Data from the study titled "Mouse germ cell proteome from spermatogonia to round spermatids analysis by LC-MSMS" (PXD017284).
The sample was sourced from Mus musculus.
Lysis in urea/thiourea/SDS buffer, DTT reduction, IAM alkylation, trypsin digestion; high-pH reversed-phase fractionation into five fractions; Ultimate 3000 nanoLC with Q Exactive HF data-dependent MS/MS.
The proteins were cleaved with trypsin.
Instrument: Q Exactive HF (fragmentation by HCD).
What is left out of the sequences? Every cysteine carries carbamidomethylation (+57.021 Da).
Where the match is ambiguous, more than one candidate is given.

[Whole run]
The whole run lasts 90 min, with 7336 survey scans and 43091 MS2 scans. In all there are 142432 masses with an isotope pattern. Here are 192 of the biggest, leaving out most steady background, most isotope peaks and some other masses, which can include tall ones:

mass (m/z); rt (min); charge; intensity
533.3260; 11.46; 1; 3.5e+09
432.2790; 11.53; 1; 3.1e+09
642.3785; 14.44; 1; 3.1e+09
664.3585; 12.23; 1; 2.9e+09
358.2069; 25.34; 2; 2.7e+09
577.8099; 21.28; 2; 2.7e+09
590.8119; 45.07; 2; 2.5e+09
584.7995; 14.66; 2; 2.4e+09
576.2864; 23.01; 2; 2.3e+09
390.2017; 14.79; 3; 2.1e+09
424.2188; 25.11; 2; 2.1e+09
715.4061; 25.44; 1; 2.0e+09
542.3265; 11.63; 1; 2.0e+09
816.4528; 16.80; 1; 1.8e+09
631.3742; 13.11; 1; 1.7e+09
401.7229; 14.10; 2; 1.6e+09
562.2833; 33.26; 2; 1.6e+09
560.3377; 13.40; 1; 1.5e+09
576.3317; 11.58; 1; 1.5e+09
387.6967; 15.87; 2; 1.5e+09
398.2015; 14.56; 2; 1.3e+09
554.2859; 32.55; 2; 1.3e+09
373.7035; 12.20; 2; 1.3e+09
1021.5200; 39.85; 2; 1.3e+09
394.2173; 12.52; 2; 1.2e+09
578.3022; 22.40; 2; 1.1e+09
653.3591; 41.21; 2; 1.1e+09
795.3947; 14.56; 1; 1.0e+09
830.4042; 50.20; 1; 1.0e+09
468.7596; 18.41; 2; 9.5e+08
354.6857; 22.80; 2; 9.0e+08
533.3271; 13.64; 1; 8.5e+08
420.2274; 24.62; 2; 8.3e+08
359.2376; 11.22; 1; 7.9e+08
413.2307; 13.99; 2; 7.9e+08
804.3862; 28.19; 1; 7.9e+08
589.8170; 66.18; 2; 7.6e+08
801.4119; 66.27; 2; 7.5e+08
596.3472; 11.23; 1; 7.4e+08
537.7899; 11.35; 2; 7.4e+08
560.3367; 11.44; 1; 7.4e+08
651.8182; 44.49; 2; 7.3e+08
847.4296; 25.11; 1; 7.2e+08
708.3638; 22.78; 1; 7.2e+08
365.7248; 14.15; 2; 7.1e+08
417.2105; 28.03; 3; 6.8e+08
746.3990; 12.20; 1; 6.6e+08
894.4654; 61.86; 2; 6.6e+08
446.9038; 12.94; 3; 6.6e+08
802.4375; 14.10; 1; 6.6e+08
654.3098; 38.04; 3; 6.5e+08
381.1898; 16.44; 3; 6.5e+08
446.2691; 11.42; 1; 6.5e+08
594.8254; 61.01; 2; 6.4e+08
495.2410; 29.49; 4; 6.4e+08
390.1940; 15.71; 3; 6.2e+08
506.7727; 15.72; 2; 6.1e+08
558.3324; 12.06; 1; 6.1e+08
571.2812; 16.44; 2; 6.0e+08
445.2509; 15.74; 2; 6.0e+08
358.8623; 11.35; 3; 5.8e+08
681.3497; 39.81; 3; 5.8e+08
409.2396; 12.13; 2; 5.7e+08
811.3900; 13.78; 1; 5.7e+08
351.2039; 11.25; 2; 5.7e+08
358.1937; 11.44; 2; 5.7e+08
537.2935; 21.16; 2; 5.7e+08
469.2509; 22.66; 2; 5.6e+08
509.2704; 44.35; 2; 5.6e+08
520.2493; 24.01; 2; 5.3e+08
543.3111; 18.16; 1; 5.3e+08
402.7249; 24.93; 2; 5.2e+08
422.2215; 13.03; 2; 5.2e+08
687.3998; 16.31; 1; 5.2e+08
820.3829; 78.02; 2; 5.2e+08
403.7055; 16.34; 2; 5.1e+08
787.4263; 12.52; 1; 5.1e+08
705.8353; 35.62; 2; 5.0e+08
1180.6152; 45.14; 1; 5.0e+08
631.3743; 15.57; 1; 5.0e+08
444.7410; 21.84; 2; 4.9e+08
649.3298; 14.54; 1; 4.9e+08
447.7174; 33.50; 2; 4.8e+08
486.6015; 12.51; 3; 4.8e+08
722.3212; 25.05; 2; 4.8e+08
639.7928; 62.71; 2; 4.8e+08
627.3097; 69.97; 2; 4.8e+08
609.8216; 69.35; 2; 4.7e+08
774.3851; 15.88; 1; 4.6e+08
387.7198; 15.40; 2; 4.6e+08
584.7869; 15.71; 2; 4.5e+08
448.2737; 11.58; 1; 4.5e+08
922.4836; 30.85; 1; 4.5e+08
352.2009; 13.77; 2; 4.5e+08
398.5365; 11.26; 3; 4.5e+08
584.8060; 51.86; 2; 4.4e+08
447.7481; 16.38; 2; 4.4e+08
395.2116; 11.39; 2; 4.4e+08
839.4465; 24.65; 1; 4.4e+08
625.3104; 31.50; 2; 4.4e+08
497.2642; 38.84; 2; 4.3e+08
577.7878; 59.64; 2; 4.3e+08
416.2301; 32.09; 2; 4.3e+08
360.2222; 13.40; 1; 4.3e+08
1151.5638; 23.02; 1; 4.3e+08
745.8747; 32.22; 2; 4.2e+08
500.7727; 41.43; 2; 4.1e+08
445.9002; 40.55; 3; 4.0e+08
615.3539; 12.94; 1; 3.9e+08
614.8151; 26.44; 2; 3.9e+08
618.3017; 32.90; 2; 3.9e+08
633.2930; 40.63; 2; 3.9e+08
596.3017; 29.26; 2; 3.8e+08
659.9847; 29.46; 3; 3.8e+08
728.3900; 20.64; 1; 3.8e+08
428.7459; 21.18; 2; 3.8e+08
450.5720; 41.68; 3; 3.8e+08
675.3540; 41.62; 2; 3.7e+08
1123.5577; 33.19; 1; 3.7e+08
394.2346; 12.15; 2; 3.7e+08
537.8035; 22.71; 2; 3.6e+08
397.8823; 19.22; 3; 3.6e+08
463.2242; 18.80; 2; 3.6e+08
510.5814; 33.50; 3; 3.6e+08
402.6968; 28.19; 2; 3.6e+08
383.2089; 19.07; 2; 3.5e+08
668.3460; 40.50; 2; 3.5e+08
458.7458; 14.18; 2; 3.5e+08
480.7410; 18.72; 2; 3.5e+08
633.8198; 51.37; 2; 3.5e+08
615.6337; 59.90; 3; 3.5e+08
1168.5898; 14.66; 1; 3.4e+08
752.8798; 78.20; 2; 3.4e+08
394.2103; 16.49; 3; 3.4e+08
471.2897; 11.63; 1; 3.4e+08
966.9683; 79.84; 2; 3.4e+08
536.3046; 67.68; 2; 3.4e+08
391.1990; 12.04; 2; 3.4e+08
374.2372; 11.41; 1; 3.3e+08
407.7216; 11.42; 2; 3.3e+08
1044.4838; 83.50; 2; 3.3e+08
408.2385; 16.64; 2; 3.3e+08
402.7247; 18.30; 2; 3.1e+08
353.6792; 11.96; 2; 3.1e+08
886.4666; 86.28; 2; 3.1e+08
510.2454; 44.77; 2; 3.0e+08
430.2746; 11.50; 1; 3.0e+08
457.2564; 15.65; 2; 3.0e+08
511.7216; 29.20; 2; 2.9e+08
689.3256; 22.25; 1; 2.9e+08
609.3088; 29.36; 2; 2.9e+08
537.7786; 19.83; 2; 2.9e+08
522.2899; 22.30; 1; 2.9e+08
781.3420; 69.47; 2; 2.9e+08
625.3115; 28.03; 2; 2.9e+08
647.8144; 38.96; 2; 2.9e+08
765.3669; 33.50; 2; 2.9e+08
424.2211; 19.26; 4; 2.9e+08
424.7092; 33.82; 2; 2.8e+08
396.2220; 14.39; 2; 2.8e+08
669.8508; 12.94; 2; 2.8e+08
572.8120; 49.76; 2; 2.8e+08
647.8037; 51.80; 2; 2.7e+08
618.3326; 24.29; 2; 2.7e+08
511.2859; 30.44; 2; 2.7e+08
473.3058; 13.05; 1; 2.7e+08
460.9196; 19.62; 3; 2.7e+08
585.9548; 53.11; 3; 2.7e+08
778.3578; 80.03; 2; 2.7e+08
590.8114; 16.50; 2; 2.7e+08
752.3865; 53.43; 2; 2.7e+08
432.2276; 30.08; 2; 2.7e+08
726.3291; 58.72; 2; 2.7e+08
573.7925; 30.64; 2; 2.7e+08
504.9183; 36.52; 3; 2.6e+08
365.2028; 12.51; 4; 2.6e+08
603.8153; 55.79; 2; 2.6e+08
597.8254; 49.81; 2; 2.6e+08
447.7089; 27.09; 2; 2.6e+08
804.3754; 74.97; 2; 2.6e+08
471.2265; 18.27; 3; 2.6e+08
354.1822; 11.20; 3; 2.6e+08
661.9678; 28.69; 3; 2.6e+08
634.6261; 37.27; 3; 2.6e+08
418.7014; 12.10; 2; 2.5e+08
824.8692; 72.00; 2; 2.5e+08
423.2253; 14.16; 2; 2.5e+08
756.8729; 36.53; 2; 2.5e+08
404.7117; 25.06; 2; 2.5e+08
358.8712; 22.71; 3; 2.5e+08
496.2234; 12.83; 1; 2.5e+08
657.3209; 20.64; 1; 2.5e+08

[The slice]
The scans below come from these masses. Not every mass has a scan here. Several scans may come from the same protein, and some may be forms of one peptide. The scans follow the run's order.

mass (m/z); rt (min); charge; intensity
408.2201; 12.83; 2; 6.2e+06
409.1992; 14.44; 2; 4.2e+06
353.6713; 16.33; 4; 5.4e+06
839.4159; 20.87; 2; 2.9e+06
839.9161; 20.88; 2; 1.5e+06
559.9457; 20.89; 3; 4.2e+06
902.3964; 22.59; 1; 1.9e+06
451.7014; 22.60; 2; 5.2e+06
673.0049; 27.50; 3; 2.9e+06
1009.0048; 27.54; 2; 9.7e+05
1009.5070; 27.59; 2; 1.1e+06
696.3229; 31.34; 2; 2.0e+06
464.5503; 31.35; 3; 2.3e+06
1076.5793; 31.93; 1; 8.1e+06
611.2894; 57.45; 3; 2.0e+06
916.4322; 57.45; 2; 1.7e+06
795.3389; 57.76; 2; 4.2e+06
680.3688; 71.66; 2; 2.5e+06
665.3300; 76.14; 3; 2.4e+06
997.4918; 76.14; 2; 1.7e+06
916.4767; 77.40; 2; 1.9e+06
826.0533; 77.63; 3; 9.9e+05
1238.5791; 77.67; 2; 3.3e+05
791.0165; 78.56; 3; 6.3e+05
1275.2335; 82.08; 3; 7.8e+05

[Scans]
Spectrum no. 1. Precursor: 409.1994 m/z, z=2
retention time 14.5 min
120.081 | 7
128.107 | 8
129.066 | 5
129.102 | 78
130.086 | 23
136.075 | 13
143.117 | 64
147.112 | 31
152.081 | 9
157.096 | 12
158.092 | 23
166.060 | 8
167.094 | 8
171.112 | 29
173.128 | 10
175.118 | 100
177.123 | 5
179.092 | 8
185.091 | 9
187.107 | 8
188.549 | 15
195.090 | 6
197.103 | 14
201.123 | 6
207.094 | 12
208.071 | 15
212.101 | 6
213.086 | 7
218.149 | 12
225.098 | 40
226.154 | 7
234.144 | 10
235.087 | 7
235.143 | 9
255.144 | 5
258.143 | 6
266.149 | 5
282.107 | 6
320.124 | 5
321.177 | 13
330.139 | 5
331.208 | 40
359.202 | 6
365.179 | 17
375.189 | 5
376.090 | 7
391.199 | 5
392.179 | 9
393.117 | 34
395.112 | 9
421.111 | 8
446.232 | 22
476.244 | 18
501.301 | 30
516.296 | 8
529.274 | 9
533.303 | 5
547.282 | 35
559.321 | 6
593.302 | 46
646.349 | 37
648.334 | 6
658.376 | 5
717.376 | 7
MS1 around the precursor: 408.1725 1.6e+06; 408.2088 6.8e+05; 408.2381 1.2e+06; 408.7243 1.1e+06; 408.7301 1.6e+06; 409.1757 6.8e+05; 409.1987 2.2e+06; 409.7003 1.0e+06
Candidates:
* SHFDGVR | fairly high, 95%
Fragment annotation:
175.118	y(1)+
593.302	y(5)+
331.208	y(3)+
225.098	b(2)+
158.092	y(1)-NH3+
446.232	y(4)+
197.103	a(2)+
120.081	imm(F)
320.124	internal-FDG

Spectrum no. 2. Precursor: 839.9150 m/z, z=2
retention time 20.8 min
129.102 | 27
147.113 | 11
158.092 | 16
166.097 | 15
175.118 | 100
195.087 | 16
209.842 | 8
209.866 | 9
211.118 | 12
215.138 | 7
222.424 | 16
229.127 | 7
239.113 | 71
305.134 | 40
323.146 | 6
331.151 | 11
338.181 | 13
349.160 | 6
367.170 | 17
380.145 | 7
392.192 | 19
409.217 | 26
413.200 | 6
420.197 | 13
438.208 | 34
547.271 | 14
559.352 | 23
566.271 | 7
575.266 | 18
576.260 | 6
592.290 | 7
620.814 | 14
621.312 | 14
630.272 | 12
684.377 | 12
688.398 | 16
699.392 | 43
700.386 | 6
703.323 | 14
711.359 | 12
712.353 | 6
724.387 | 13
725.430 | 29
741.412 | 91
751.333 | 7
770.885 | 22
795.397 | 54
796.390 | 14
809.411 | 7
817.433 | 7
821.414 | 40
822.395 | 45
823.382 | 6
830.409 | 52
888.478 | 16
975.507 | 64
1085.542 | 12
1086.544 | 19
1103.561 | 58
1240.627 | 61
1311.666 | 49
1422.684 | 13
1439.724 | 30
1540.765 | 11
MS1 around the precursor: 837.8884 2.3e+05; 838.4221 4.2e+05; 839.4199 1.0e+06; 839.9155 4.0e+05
Candidates:
* HTQAHQSAEEASLLR with an M+1 precursor | high, 99%
Fragment annotation:
175.118	y(1)+
239.113	b(2)+
975.507	y(9)+
1240.627	y(11)+
1103.561	y(10)+
830.409	precursor-H2O++
1311.666	y(12)+
438.208	b(4)+
1439.724	y(13)+
409.217	y(7)++
559.352	y(5)+
770.885	y(14)++
1086.544	y(10)-NH3+
575.266	b(5)+
367.170	b(3)+
888.478	y(8)+
688.398	y(6)+
158.092	y(1)-NH3+
703.323	b(6)+
547.271	a(5)+
621.312	y(11)++ 13C
620.814	y(11)++
420.197	b(4)-H2O+
1422.684	y(13)-NH3+
630.272	b(12)-H2O++
1085.542	y(10)-H2O+
711.359	y(13)-H2O++
211.118	a(2)+
1540.765	y(14)+
817.433	y(7)+
349.160	b(3)-H2O+

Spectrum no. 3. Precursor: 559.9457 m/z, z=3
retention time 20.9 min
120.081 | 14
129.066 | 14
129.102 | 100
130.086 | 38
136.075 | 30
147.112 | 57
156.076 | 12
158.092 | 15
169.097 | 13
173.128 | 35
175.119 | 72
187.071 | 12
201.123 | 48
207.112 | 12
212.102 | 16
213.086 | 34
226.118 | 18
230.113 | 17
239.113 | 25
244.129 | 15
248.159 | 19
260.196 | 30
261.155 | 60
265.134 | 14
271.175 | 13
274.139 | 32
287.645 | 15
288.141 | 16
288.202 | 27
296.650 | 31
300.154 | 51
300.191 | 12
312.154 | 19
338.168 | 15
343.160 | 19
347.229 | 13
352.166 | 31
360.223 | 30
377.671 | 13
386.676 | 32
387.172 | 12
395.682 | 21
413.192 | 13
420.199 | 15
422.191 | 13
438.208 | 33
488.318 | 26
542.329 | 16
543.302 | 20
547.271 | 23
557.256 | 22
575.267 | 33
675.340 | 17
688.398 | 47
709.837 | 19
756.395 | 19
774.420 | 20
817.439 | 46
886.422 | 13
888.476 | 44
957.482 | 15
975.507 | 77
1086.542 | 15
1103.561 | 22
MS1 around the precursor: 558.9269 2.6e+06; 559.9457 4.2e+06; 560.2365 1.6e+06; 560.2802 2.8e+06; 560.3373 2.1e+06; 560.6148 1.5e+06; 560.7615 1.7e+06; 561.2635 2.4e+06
Candidates:
* HTQAHQSAEEASLLR | high, 99%
Fragment annotation:
975.507	y(9)+
175.119	y(1)+
201.123	internal-SL
688.398	y(6)+
817.439	y(7)+
888.476	y(8)+
173.128	internal-SL-CO
438.208	b(4)+
575.267	b(5)+
386.676	b(7)-H2O++
352.166	b(6)++
288.202	y(2)+
488.318	y(4)+
239.113	b(2)+
547.271	a(5)+
557.256	b(5)-H2O+
1103.561	y(10)+
395.682	b(7)++
343.160	b(6)-H2O++
230.113	internal-TQ
542.329	y(5)-NH3+
212.102	internal-TQ-H2O
1086.542	y(10)-NH3+
158.092	y(1)-NH3+
420.199	b(4)-H2O+
422.191	b(8)-H2O++
271.175	y(2)-NH3+
387.172	b(7)-NH3++

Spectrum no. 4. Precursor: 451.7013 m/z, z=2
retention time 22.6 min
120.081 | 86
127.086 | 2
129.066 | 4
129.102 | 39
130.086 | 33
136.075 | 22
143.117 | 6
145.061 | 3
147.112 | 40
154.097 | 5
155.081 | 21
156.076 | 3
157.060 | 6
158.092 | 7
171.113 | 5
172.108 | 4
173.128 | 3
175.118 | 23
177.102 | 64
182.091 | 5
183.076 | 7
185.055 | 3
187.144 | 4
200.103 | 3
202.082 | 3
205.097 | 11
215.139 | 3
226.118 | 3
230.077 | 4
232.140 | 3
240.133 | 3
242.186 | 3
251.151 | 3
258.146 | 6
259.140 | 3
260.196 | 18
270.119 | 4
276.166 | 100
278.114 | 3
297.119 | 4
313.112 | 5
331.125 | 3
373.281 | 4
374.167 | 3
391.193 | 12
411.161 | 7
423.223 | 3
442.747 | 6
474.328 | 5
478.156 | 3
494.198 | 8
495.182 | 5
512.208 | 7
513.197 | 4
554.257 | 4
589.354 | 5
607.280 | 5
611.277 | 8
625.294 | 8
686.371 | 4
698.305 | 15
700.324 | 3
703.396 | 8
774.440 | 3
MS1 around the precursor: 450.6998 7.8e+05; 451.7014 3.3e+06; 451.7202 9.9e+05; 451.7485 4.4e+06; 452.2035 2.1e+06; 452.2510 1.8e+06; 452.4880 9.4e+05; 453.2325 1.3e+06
Candidates:
* GFSGYN(+0.98)TR | high, 99%
Fragment annotation:
276.166	y(2)+
120.081	imm(F)
177.102	a(2)+
175.118	y(1)+
136.075	imm(Y)
698.305	y(6)+
391.193	y(3)+
205.097	b(2)+
611.277	y(5)+
494.198	b(5)-H2O+
512.208	b(5)+
158.092	y(1)-NH3+
554.257	y(4)+
259.140	y(2)-NH3+
374.167	y(3)-NH3+
145.061	internal-SG

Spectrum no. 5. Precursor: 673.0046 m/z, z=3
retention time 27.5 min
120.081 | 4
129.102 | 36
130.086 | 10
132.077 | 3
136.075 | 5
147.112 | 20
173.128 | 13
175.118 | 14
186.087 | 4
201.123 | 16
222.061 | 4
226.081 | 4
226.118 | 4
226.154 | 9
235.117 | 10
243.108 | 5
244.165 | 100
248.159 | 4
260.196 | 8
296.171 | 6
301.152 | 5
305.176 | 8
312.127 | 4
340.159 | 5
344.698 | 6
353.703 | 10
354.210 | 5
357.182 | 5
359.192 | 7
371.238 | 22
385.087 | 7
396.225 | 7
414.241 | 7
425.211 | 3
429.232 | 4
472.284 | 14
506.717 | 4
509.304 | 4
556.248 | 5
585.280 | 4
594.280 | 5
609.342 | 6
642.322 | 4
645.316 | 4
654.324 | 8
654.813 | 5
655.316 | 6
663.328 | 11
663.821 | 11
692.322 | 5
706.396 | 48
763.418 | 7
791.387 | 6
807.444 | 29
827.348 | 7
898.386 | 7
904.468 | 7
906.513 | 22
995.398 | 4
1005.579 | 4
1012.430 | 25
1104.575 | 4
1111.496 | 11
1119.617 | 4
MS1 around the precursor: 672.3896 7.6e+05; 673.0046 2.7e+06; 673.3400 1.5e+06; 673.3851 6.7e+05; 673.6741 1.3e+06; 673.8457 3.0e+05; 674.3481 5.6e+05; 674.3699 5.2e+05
Candidates:
* KNNPDEEANVVTPHTPVR | high, 99%
Fragment annotation:
706.396	y(6)+
807.444	y(7)+
1012.430	b(9)+
906.513	y(8)+
371.238	y(3)+
201.123	internal-VT
472.284	y(4)+
175.118	y(1)+
173.128	internal-VT-CO
1111.496	b(10)+
235.117	internal-PH
353.703	y(6)++
305.176	y(5)++
827.348	b(7)+
898.386	b(8)+
296.171	y(5)-H2O++
609.342	y(5)+
344.698	y(6)-H2O++
354.210	y(3)-NH3+
556.248	b(10)++
340.159	b(3)-NH3+
1119.617	y(10)+
1005.579	y(9)+
995.398	b(9)-NH3+
506.717	b(9)++
186.087	internal-AN
226.118	b(2)-NH3+

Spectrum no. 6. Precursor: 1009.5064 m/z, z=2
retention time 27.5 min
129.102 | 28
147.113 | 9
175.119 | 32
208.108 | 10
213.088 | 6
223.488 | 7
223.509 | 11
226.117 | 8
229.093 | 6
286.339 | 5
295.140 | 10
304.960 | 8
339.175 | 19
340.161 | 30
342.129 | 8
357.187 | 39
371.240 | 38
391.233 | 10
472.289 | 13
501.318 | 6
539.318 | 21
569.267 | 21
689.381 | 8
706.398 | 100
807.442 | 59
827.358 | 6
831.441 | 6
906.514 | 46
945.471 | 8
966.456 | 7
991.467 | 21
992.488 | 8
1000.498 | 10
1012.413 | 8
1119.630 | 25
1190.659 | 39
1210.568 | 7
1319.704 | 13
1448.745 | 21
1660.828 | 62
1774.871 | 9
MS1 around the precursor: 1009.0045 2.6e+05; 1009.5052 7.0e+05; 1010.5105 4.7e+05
Candidates:
* KNNPDEEANVVTPHTPVR with an M+1 precursor | high, 99%
Fragment annotation:
706.398	y(6)+
1660.828	y(15)+
807.442	y(7)+
906.514	y(8)+
1190.659	y(11)+
357.187	b(3)+
371.240	y(3)+
175.119	y(1)+
340.161	b(3)-NH3+
1119.630	y(10)+
569.267	b(5)+
1448.745	y(13)+
339.175	b(3)-H2O+
472.289	y(4)+
1319.704	y(12)+
1000.498	precursor-NH3++
1774.871	y(16)+
342.129	internal-PDE
226.117	b(2)-NH3+
1210.568	b(11)+
229.093	internal-NN
213.088	internal-PD
827.358	b(7)+

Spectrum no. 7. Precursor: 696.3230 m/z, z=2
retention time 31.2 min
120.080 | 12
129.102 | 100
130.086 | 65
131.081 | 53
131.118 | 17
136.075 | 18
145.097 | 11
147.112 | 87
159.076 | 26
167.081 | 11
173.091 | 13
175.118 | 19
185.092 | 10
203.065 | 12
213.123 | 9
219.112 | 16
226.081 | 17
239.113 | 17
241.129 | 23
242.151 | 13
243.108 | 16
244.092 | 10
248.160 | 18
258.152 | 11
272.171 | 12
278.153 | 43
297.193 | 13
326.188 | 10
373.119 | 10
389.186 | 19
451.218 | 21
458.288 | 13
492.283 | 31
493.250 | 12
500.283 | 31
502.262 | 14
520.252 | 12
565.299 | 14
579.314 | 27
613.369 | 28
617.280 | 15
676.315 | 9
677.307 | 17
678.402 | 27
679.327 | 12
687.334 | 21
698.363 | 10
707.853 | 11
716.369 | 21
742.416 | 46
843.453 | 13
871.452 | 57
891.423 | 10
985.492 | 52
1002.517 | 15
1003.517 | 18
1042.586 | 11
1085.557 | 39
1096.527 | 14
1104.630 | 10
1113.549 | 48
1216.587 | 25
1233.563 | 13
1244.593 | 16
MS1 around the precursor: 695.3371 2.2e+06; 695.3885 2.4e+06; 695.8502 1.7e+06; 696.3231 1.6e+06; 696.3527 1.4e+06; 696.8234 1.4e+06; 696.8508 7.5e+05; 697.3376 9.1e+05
Candidates:
* SAN(+0.98)DSTVHSPFTK | high, 98%
Fragment annotation:
129.102	y(1)-H2O+
147.112	y(1)+
130.086	y(1)-NH3+
131.081	a(2)+
492.283	y(4)+
579.314	y(5)+
159.076	b(2)+
716.369	y(6)+
248.160	y(2)+
1003.517	y(9)+
617.280	y(11)++
502.262	y(9)++
1233.563	y(11)+
120.080	imm(F)
493.250	y(9)-H2O++
698.363	y(6)-H2O+

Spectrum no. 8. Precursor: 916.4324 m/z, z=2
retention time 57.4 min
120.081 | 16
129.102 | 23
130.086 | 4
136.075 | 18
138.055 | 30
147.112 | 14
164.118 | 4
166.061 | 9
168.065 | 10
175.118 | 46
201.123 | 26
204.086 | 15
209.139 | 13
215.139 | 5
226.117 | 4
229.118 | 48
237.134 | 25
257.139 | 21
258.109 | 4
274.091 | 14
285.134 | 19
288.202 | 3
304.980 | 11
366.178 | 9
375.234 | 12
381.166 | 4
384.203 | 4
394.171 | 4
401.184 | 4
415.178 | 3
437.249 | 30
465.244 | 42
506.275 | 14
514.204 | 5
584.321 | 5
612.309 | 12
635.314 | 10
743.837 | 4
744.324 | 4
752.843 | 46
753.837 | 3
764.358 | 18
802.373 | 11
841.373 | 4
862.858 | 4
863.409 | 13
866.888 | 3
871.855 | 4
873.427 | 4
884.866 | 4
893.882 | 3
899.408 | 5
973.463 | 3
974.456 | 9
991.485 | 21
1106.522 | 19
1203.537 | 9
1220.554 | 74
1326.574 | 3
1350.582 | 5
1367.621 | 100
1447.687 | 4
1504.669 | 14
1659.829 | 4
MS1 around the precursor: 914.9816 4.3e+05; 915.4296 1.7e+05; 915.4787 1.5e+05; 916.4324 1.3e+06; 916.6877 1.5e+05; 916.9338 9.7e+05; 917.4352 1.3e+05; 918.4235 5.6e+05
Candidates:
* VEVHFNDQVEEMSIR | high, 99%
Fragment annotation:
1367.621	y(11)+
1220.554	y(10)+
229.118	b(2)+
175.118	y(1)+
752.843	y(12)++
465.244	b(4)+
437.249	a(4)+
201.123	a(2)+
237.134	internal-VH
991.485	y(8)+
257.139	internal-HF-CO
285.134	internal-HF
764.358	y(6)+
120.081	imm(F)
1504.669	y(12)+
506.275	y(4)+
209.139	internal-VH-CO
375.234	y(3)+
612.309	b(5)+
802.373	y(13)++
635.314	y(5)+
1203.537	y(10)-NH3+
974.456	y(8)-NH3+
366.178	internal-EVH
1350.582	y(11)-NH3+
514.204	internal-HFND
584.321	a(5)+
384.203	internal-VHF
744.324	y(12)-NH3++
743.837	y(12)-H2O++
841.373	b(7)+
288.202	y(2)+

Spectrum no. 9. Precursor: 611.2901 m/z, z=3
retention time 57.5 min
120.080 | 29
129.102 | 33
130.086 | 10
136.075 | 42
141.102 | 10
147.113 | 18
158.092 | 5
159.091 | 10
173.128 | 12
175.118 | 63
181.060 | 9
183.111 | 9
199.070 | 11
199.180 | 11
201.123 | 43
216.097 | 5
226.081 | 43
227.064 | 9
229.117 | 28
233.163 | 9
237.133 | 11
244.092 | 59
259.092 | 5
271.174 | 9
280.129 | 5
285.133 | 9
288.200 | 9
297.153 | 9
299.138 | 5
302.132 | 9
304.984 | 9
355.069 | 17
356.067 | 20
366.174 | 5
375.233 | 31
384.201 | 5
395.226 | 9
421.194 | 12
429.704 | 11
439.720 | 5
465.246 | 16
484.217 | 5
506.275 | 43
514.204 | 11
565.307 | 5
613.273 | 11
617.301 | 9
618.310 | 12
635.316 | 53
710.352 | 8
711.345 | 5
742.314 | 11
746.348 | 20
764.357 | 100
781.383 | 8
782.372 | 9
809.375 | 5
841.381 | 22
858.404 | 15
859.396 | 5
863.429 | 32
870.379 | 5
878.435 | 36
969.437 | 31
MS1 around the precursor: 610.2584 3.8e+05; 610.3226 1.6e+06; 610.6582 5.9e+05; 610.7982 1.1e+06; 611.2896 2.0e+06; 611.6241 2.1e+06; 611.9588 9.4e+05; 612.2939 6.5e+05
Same neutral mass as scan 8, in a different charge state and at about the same time. Recurring here: scan 8's b(4)+, b(7)+, y(1)+, y(2)+, y(3)+, y(4)+, y(5)+ and y(6)+.
Candidates:
* VEVHFNDQVEEMSIR | high, 99%
Fragment annotation:
764.357	y(6)+
175.118	y(1)+
244.092	internal-DQ
635.316	y(5)+
506.275	y(4)+
201.123	a(2)+
863.429	y(7)+
375.233	y(3)+
969.437	b(8)+
120.080	imm(F)
229.117	b(2)+
841.381	b(7)+
746.348	y(6)-H2O+
465.246	b(4)+
421.194	b(7)++
237.133	internal-VH
514.204	internal-HFND
288.200	y(2)+
285.133	internal-HF
271.174	y(2)-NH3+
617.301	y(5)-H2O+
158.092	y(1)-NH3+
384.201	internal-VHF
366.174	internal-EVH
216.097	internal-DQ-CO
259.092	internal-EE

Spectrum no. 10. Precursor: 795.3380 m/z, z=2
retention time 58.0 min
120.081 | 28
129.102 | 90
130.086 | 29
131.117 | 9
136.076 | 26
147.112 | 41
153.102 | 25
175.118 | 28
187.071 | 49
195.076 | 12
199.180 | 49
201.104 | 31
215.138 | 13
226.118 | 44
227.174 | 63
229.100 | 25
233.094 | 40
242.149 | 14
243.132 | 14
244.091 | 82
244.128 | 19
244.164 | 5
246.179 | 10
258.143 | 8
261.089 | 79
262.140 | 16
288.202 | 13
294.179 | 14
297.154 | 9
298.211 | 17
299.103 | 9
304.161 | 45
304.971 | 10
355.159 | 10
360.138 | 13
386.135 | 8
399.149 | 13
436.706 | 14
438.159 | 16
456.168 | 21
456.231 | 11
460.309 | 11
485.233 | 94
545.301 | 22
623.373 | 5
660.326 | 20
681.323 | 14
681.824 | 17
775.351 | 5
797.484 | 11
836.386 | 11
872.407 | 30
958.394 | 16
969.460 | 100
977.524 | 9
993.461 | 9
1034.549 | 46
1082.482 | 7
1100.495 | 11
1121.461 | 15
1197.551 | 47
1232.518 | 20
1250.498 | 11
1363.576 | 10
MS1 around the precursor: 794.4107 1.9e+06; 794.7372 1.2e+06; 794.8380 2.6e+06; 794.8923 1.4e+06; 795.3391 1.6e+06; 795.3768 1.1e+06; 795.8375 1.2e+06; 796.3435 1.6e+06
Candidates:
* MEMPMPPDDQELR with an M+1 precursor | high, 99%
Fragment annotation:
969.460	y(8)+
485.233	y(8)++
261.089	b(2)+
1197.551	y(10)+
233.094	a(2)+
872.407	y(7)+
175.118	y(1)+
545.301	y(4)+
456.168	internal-PDDQ
660.326	y(5)+
436.706	y(7)++
360.138	internal-MPM
288.202	y(2)+
1100.495	y(9)+
1082.482	y(9)-H2O+
775.351	y(6)+

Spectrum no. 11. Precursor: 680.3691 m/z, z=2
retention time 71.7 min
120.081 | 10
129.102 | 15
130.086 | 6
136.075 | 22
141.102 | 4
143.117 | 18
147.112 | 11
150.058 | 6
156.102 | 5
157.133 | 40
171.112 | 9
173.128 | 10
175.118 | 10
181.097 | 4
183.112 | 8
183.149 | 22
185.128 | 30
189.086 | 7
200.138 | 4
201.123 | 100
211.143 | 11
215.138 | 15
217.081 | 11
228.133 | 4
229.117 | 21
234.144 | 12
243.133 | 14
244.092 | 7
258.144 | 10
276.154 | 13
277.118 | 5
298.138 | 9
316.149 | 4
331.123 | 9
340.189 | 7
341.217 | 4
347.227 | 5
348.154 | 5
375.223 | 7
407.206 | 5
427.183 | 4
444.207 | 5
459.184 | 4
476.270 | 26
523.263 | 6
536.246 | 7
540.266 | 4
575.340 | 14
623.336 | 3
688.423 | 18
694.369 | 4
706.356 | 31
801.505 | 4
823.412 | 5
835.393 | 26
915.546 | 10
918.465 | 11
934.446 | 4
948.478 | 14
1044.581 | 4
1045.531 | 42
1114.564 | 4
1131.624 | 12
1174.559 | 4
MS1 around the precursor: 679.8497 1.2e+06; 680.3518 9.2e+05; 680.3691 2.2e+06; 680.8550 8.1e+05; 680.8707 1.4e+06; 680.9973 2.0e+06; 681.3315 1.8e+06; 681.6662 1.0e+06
Candidates:
* DLSENLLVTVEK | high, 99%
Fragment annotation:
201.123	a(2)+
476.270	y(4)+
229.117	b(2)+
688.423	y(6)+
129.102	y(1)-H2O+
575.340	y(5)+
276.154	y(2)+
1131.624	y(10)+
147.112	y(1)+
915.546	y(8)+
258.144	y(2)-H2O+
331.123	internal-SEN
298.138	b(3)-H2O+
375.223	y(3)+
130.086	y(1)-NH3+
444.207	internal-LSEN
341.217	internal-NLL
801.505	y(7)+
316.149	b(3)+
1044.581	y(9)+
427.183	b(4)-H2O+
Probably mixed in: ALEPLEGLETMR (2+), giving y(1)+ 175.118, b(2)+ 185.128, y(3)+ 407.206, y(4)+ 536.246, y(6)+ 706.356, y(7)+ 835.393, y(8)+ 948.478, y(9)+ 1045.531

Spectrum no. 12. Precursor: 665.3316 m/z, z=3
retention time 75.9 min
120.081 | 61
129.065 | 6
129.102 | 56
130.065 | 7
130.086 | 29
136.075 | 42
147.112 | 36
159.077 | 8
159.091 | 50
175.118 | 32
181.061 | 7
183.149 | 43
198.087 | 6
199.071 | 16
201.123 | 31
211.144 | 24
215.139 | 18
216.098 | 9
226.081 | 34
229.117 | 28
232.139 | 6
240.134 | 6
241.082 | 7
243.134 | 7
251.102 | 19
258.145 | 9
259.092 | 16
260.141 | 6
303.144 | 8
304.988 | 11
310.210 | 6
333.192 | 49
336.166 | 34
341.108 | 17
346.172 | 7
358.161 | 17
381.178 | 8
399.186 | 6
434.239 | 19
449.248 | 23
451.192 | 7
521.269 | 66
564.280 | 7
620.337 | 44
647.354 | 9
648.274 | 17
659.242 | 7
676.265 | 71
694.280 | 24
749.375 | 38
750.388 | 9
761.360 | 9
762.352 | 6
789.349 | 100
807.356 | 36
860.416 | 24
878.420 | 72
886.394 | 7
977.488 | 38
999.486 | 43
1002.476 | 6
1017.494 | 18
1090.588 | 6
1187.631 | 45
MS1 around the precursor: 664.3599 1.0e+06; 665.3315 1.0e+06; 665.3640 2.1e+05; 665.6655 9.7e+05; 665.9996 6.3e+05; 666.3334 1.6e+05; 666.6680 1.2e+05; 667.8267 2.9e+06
Candidates:
* ENDPTHIPLVEEVSTWK | high, 99%
Fragment annotation:
789.349	b(7)-H2O+
878.420	y(7)+
676.265	b(6)-H2O+
521.269	y(4)+
129.102	y(1)-H2O+
159.091	imm(W)
333.192	y(2)+
1187.631	y(10)+
620.337	y(5)+
183.149	internal-IP-CO
999.486	b(9)-H2O+
977.488	y(8)+
749.375	y(6)+
147.112	y(1)+
807.356	b(7)+
336.166	internal-PTH
226.081	b(2)-H2O+
201.123	internal-VE-CO
130.086	y(1)-NH3+
229.117	internal-VE
860.416	y(7)-H2O+
211.144	internal-IP
694.280	b(6)+
449.248	internal-PTHI
434.239	y(3)+
1017.494	b(9)+
341.108	b(3)-H2O+
358.161	internal-VEE
259.092	internal-EE
216.098	a(2)+
451.192	internal-DPTH
886.394	b(8)-H2O+
241.082	internal-EE-H2O
1090.588	y(9)+
310.210	internal-PLV

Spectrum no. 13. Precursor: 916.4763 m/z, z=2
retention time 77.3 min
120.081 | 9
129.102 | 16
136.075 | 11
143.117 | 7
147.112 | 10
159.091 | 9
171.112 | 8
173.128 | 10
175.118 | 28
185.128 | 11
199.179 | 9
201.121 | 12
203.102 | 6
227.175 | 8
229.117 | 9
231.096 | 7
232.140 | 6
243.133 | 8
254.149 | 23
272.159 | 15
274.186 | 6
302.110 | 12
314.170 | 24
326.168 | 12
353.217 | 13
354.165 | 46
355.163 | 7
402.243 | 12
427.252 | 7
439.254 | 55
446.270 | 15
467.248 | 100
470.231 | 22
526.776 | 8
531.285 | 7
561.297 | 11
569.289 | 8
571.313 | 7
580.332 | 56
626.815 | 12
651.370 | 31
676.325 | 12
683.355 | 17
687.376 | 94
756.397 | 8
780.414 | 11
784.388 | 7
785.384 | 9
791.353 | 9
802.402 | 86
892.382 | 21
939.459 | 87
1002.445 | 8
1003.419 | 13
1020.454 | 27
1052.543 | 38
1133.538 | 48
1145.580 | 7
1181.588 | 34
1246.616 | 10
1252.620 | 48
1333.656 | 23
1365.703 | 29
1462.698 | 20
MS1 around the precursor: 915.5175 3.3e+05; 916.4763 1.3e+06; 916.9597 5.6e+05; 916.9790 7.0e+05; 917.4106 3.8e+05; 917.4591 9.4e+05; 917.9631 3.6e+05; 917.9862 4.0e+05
Candidates:
* LSQRN(+0.98)ANPGIKCFAVR | very low, 15%
* LSQRNAN(+0.98)PGIKCFAVR | very low, 10%
The peaks do not settle the modification site.
Fragment annotation (best match):
467.248	y(8)-NH3++
939.459	b(9)+
1052.543	b(10)+
175.118	y(1)+
470.231	b(9)++
201.121	b(2)+
780.414	y(6)+
173.128	a(2)+
120.081	imm(F)
785.384	b(7)+
526.776	b(10)++
274.186	y(2)+

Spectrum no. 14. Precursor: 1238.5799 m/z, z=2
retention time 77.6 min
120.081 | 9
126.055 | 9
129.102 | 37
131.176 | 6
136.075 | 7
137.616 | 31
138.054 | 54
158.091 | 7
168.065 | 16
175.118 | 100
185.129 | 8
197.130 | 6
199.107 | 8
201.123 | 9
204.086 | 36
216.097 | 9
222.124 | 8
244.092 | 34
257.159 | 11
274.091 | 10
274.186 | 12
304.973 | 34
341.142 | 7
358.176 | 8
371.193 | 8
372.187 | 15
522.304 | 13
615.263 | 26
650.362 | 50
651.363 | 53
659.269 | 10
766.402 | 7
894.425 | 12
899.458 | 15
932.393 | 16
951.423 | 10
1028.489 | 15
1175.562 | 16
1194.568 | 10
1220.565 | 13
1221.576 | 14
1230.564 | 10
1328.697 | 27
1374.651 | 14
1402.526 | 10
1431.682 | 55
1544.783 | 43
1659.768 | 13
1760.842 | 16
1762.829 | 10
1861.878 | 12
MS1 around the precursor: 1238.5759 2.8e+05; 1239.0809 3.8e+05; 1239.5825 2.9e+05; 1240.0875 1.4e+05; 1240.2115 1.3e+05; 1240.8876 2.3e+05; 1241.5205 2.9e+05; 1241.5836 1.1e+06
Candidates:
* KQDQDTTDLGAQFEFTETVFR | high, 99%
Fragment annotation:
175.118	y(1)+
1431.682	y(12)+
1544.783	y(13)+
615.263	b(5)+
932.393	b(8)+
1760.842	y(15)+
1175.562	y(9)+
899.458	y(7)+
372.187	b(3)+
1028.489	y(8)+
1374.651	y(11)+
522.304	y(4)+
1659.768	y(14)+
1861.878	y(16)+
257.159	b(2)+
120.081	imm(F)
158.091	y(1)-NH3+

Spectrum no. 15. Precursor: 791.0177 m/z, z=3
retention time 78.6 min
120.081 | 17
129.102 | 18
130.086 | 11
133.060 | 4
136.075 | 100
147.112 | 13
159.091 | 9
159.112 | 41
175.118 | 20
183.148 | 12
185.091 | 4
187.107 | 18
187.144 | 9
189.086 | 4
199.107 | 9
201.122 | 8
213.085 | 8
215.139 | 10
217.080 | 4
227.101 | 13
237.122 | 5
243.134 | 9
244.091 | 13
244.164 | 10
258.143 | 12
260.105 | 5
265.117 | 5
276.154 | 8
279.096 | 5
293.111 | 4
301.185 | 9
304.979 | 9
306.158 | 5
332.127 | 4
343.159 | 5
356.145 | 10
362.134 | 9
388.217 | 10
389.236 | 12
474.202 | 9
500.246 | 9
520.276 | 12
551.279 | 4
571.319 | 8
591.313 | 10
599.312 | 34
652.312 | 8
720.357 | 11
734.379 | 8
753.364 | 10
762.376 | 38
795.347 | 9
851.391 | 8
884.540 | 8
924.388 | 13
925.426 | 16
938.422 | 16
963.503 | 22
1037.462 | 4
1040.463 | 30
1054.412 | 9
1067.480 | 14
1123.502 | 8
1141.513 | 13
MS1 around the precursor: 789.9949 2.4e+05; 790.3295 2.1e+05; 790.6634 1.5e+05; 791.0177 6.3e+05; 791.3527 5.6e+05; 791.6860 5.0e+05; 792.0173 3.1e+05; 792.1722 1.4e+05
Candidates:
* RDEVVYYDTYESMEAMLEK | high, 99%
Fragment annotation:
136.075	imm(Y)
762.376	b(6)+
599.312	b(5)+
1040.463	b(8)+
129.102	y(1)-H2O+
938.422	y(8)+
925.426	b(7)+
1067.480	y(9)+
1141.513	b(9)+
147.112	y(1)+
258.143	y(2)-H2O+
389.236	y(3)+
520.276	y(4)+
130.086	y(1)-NH3+
720.357	y(6)+
591.313	y(5)+
215.139	internal-LE-CO
243.134	internal-LE
500.246	b(4)+
734.379	a(6)+
1123.502	b(9)-H2O+
571.319	a(5)+
851.391	y(7)+
276.154	y(2)+
237.122	internal-TY-CO
265.117	internal-TY
279.096	internal-YD
217.080	internal-DT
293.111	internal-YE
189.086	internal-DT-CO
332.127	internal-MEA

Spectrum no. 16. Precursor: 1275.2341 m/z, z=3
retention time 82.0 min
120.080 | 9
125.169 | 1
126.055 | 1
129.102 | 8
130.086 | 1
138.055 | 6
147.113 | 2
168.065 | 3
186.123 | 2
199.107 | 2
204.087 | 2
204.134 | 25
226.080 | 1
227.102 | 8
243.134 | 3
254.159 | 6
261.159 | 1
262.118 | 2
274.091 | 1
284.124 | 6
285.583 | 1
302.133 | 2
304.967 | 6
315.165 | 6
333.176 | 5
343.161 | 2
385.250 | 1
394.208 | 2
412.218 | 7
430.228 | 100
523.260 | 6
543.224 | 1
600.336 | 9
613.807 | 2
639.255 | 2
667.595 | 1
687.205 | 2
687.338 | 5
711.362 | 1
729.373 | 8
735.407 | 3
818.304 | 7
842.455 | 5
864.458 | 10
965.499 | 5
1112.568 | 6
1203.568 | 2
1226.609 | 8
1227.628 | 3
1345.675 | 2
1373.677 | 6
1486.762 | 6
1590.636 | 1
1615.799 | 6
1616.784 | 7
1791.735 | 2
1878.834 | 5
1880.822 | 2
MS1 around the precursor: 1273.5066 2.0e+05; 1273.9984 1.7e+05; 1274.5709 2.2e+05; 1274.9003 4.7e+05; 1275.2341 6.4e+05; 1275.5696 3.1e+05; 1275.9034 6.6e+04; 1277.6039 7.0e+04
Candidates:
* RPPGDVLETFNFLENADDSDEEENDMIEGIPEGK with an M+2 precursor | fairly high, 95%
Fragment annotation:
430.228	y(4)+
204.134	y(2)+
864.458	b(8)+
600.336	y(6)+
120.080	imm(F)
1226.609	b(11)+
729.373	y(7)+
129.102	y(1)-H2O+
227.102	internal-PE
412.218	y(4)-H2O+
1486.762	b(13)+
1615.799	b(14)+
1373.677	b(12)+
254.159	b(2)+
523.260	b(5)+
284.124	internal-PEG
1112.568	b(10)+
315.165	y(3)-H2O+
965.499	b(9)+
333.176	y(3)+
687.338	b(12)++
842.455	y(8)+
735.407	b(7)+
243.134	internal-LE
199.107	internal-PE-CO
262.118	internal-FN
147.113	y(1)+
1345.675	a(12)+
186.123	y(2)-H2O+
1791.735	y(16)+
613.807	b(11)++
711.362	y(7)-H2O+
130.086	y(1)-NH3+
261.159	internal-FL

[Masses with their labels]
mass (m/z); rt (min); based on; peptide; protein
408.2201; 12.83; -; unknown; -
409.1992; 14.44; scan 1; SHFDGVR; Strn3
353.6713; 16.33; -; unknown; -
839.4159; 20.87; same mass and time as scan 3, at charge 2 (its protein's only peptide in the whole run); HTQAHQSAEEASLLR; Nom1 (rests on one peptide)
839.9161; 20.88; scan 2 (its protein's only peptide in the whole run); HTQAHQSAEEASLLR with an M+1 precursor; Nom1 (rests on one peptide)
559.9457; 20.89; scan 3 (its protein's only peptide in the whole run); HTQAHQSAEEASLLR; Nom1 (rests on one peptide)
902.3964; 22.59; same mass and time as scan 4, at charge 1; GFSGYN(+0.98)TR; Iah1
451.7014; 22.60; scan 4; GFSGYN(+0.98)TR; Iah1
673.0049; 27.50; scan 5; KNNPDEEANVVTPHTPVR; Rb1
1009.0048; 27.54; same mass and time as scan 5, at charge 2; KNNPDEEANVVTPHTPVR; Rb1
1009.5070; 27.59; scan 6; KNNPDEEANVVTPHTPVR with an M+1 precursor; Rb1
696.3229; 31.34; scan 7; SAN(+0.98)DSTVHSPFTK; Ubap2l
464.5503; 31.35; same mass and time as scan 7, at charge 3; SAN(+0.98)DSTVHSPFTK; Ubap2l
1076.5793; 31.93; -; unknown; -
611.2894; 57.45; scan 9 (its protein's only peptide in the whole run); VEVHFNDQVEEMSIR; Tbcel (rests on one peptide)
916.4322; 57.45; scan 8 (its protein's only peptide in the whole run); VEVHFNDQVEEMSIR; Tbcel (rests on one peptide)
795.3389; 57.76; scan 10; MEMPMPPDDQELR with an M+1 precursor; Cherp
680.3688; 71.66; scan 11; DLSENLLVTVEK; Ttc39b
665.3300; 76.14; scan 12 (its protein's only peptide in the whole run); ENDPTHIPLVEEVSTWK; Asz1 (rests on one peptide)
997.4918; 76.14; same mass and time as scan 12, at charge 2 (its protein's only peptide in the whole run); ENDPTHIPLVEEVSTWK; Asz1 (rests on one peptide)
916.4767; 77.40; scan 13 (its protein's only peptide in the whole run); LSQRN(+0.98)ANPGIKCFAVR (only a guess); Apbb1, if the peptide is right (rests on one peptide)
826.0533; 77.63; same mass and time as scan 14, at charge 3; KQDQDTTDLGAQFEFTETVFR; Bud13
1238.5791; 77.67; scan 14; KQDQDTTDLGAQFEFTETVFR; Bud13
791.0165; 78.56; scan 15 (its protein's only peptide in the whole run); RDEVVYYDTYESMEAMLEK; Jmy (rests on one peptide)
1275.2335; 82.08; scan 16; RPPGDVLETFNFLENADDSDEEENDMIEGIPEGK with an M+2 precursor; Strn3

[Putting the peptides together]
- Scans 1 and 16: 2 peptides of Striatin-3 (Strn3, Q9ERG2). These scans cover residues 239-272 and 477-483 of its 796 residues.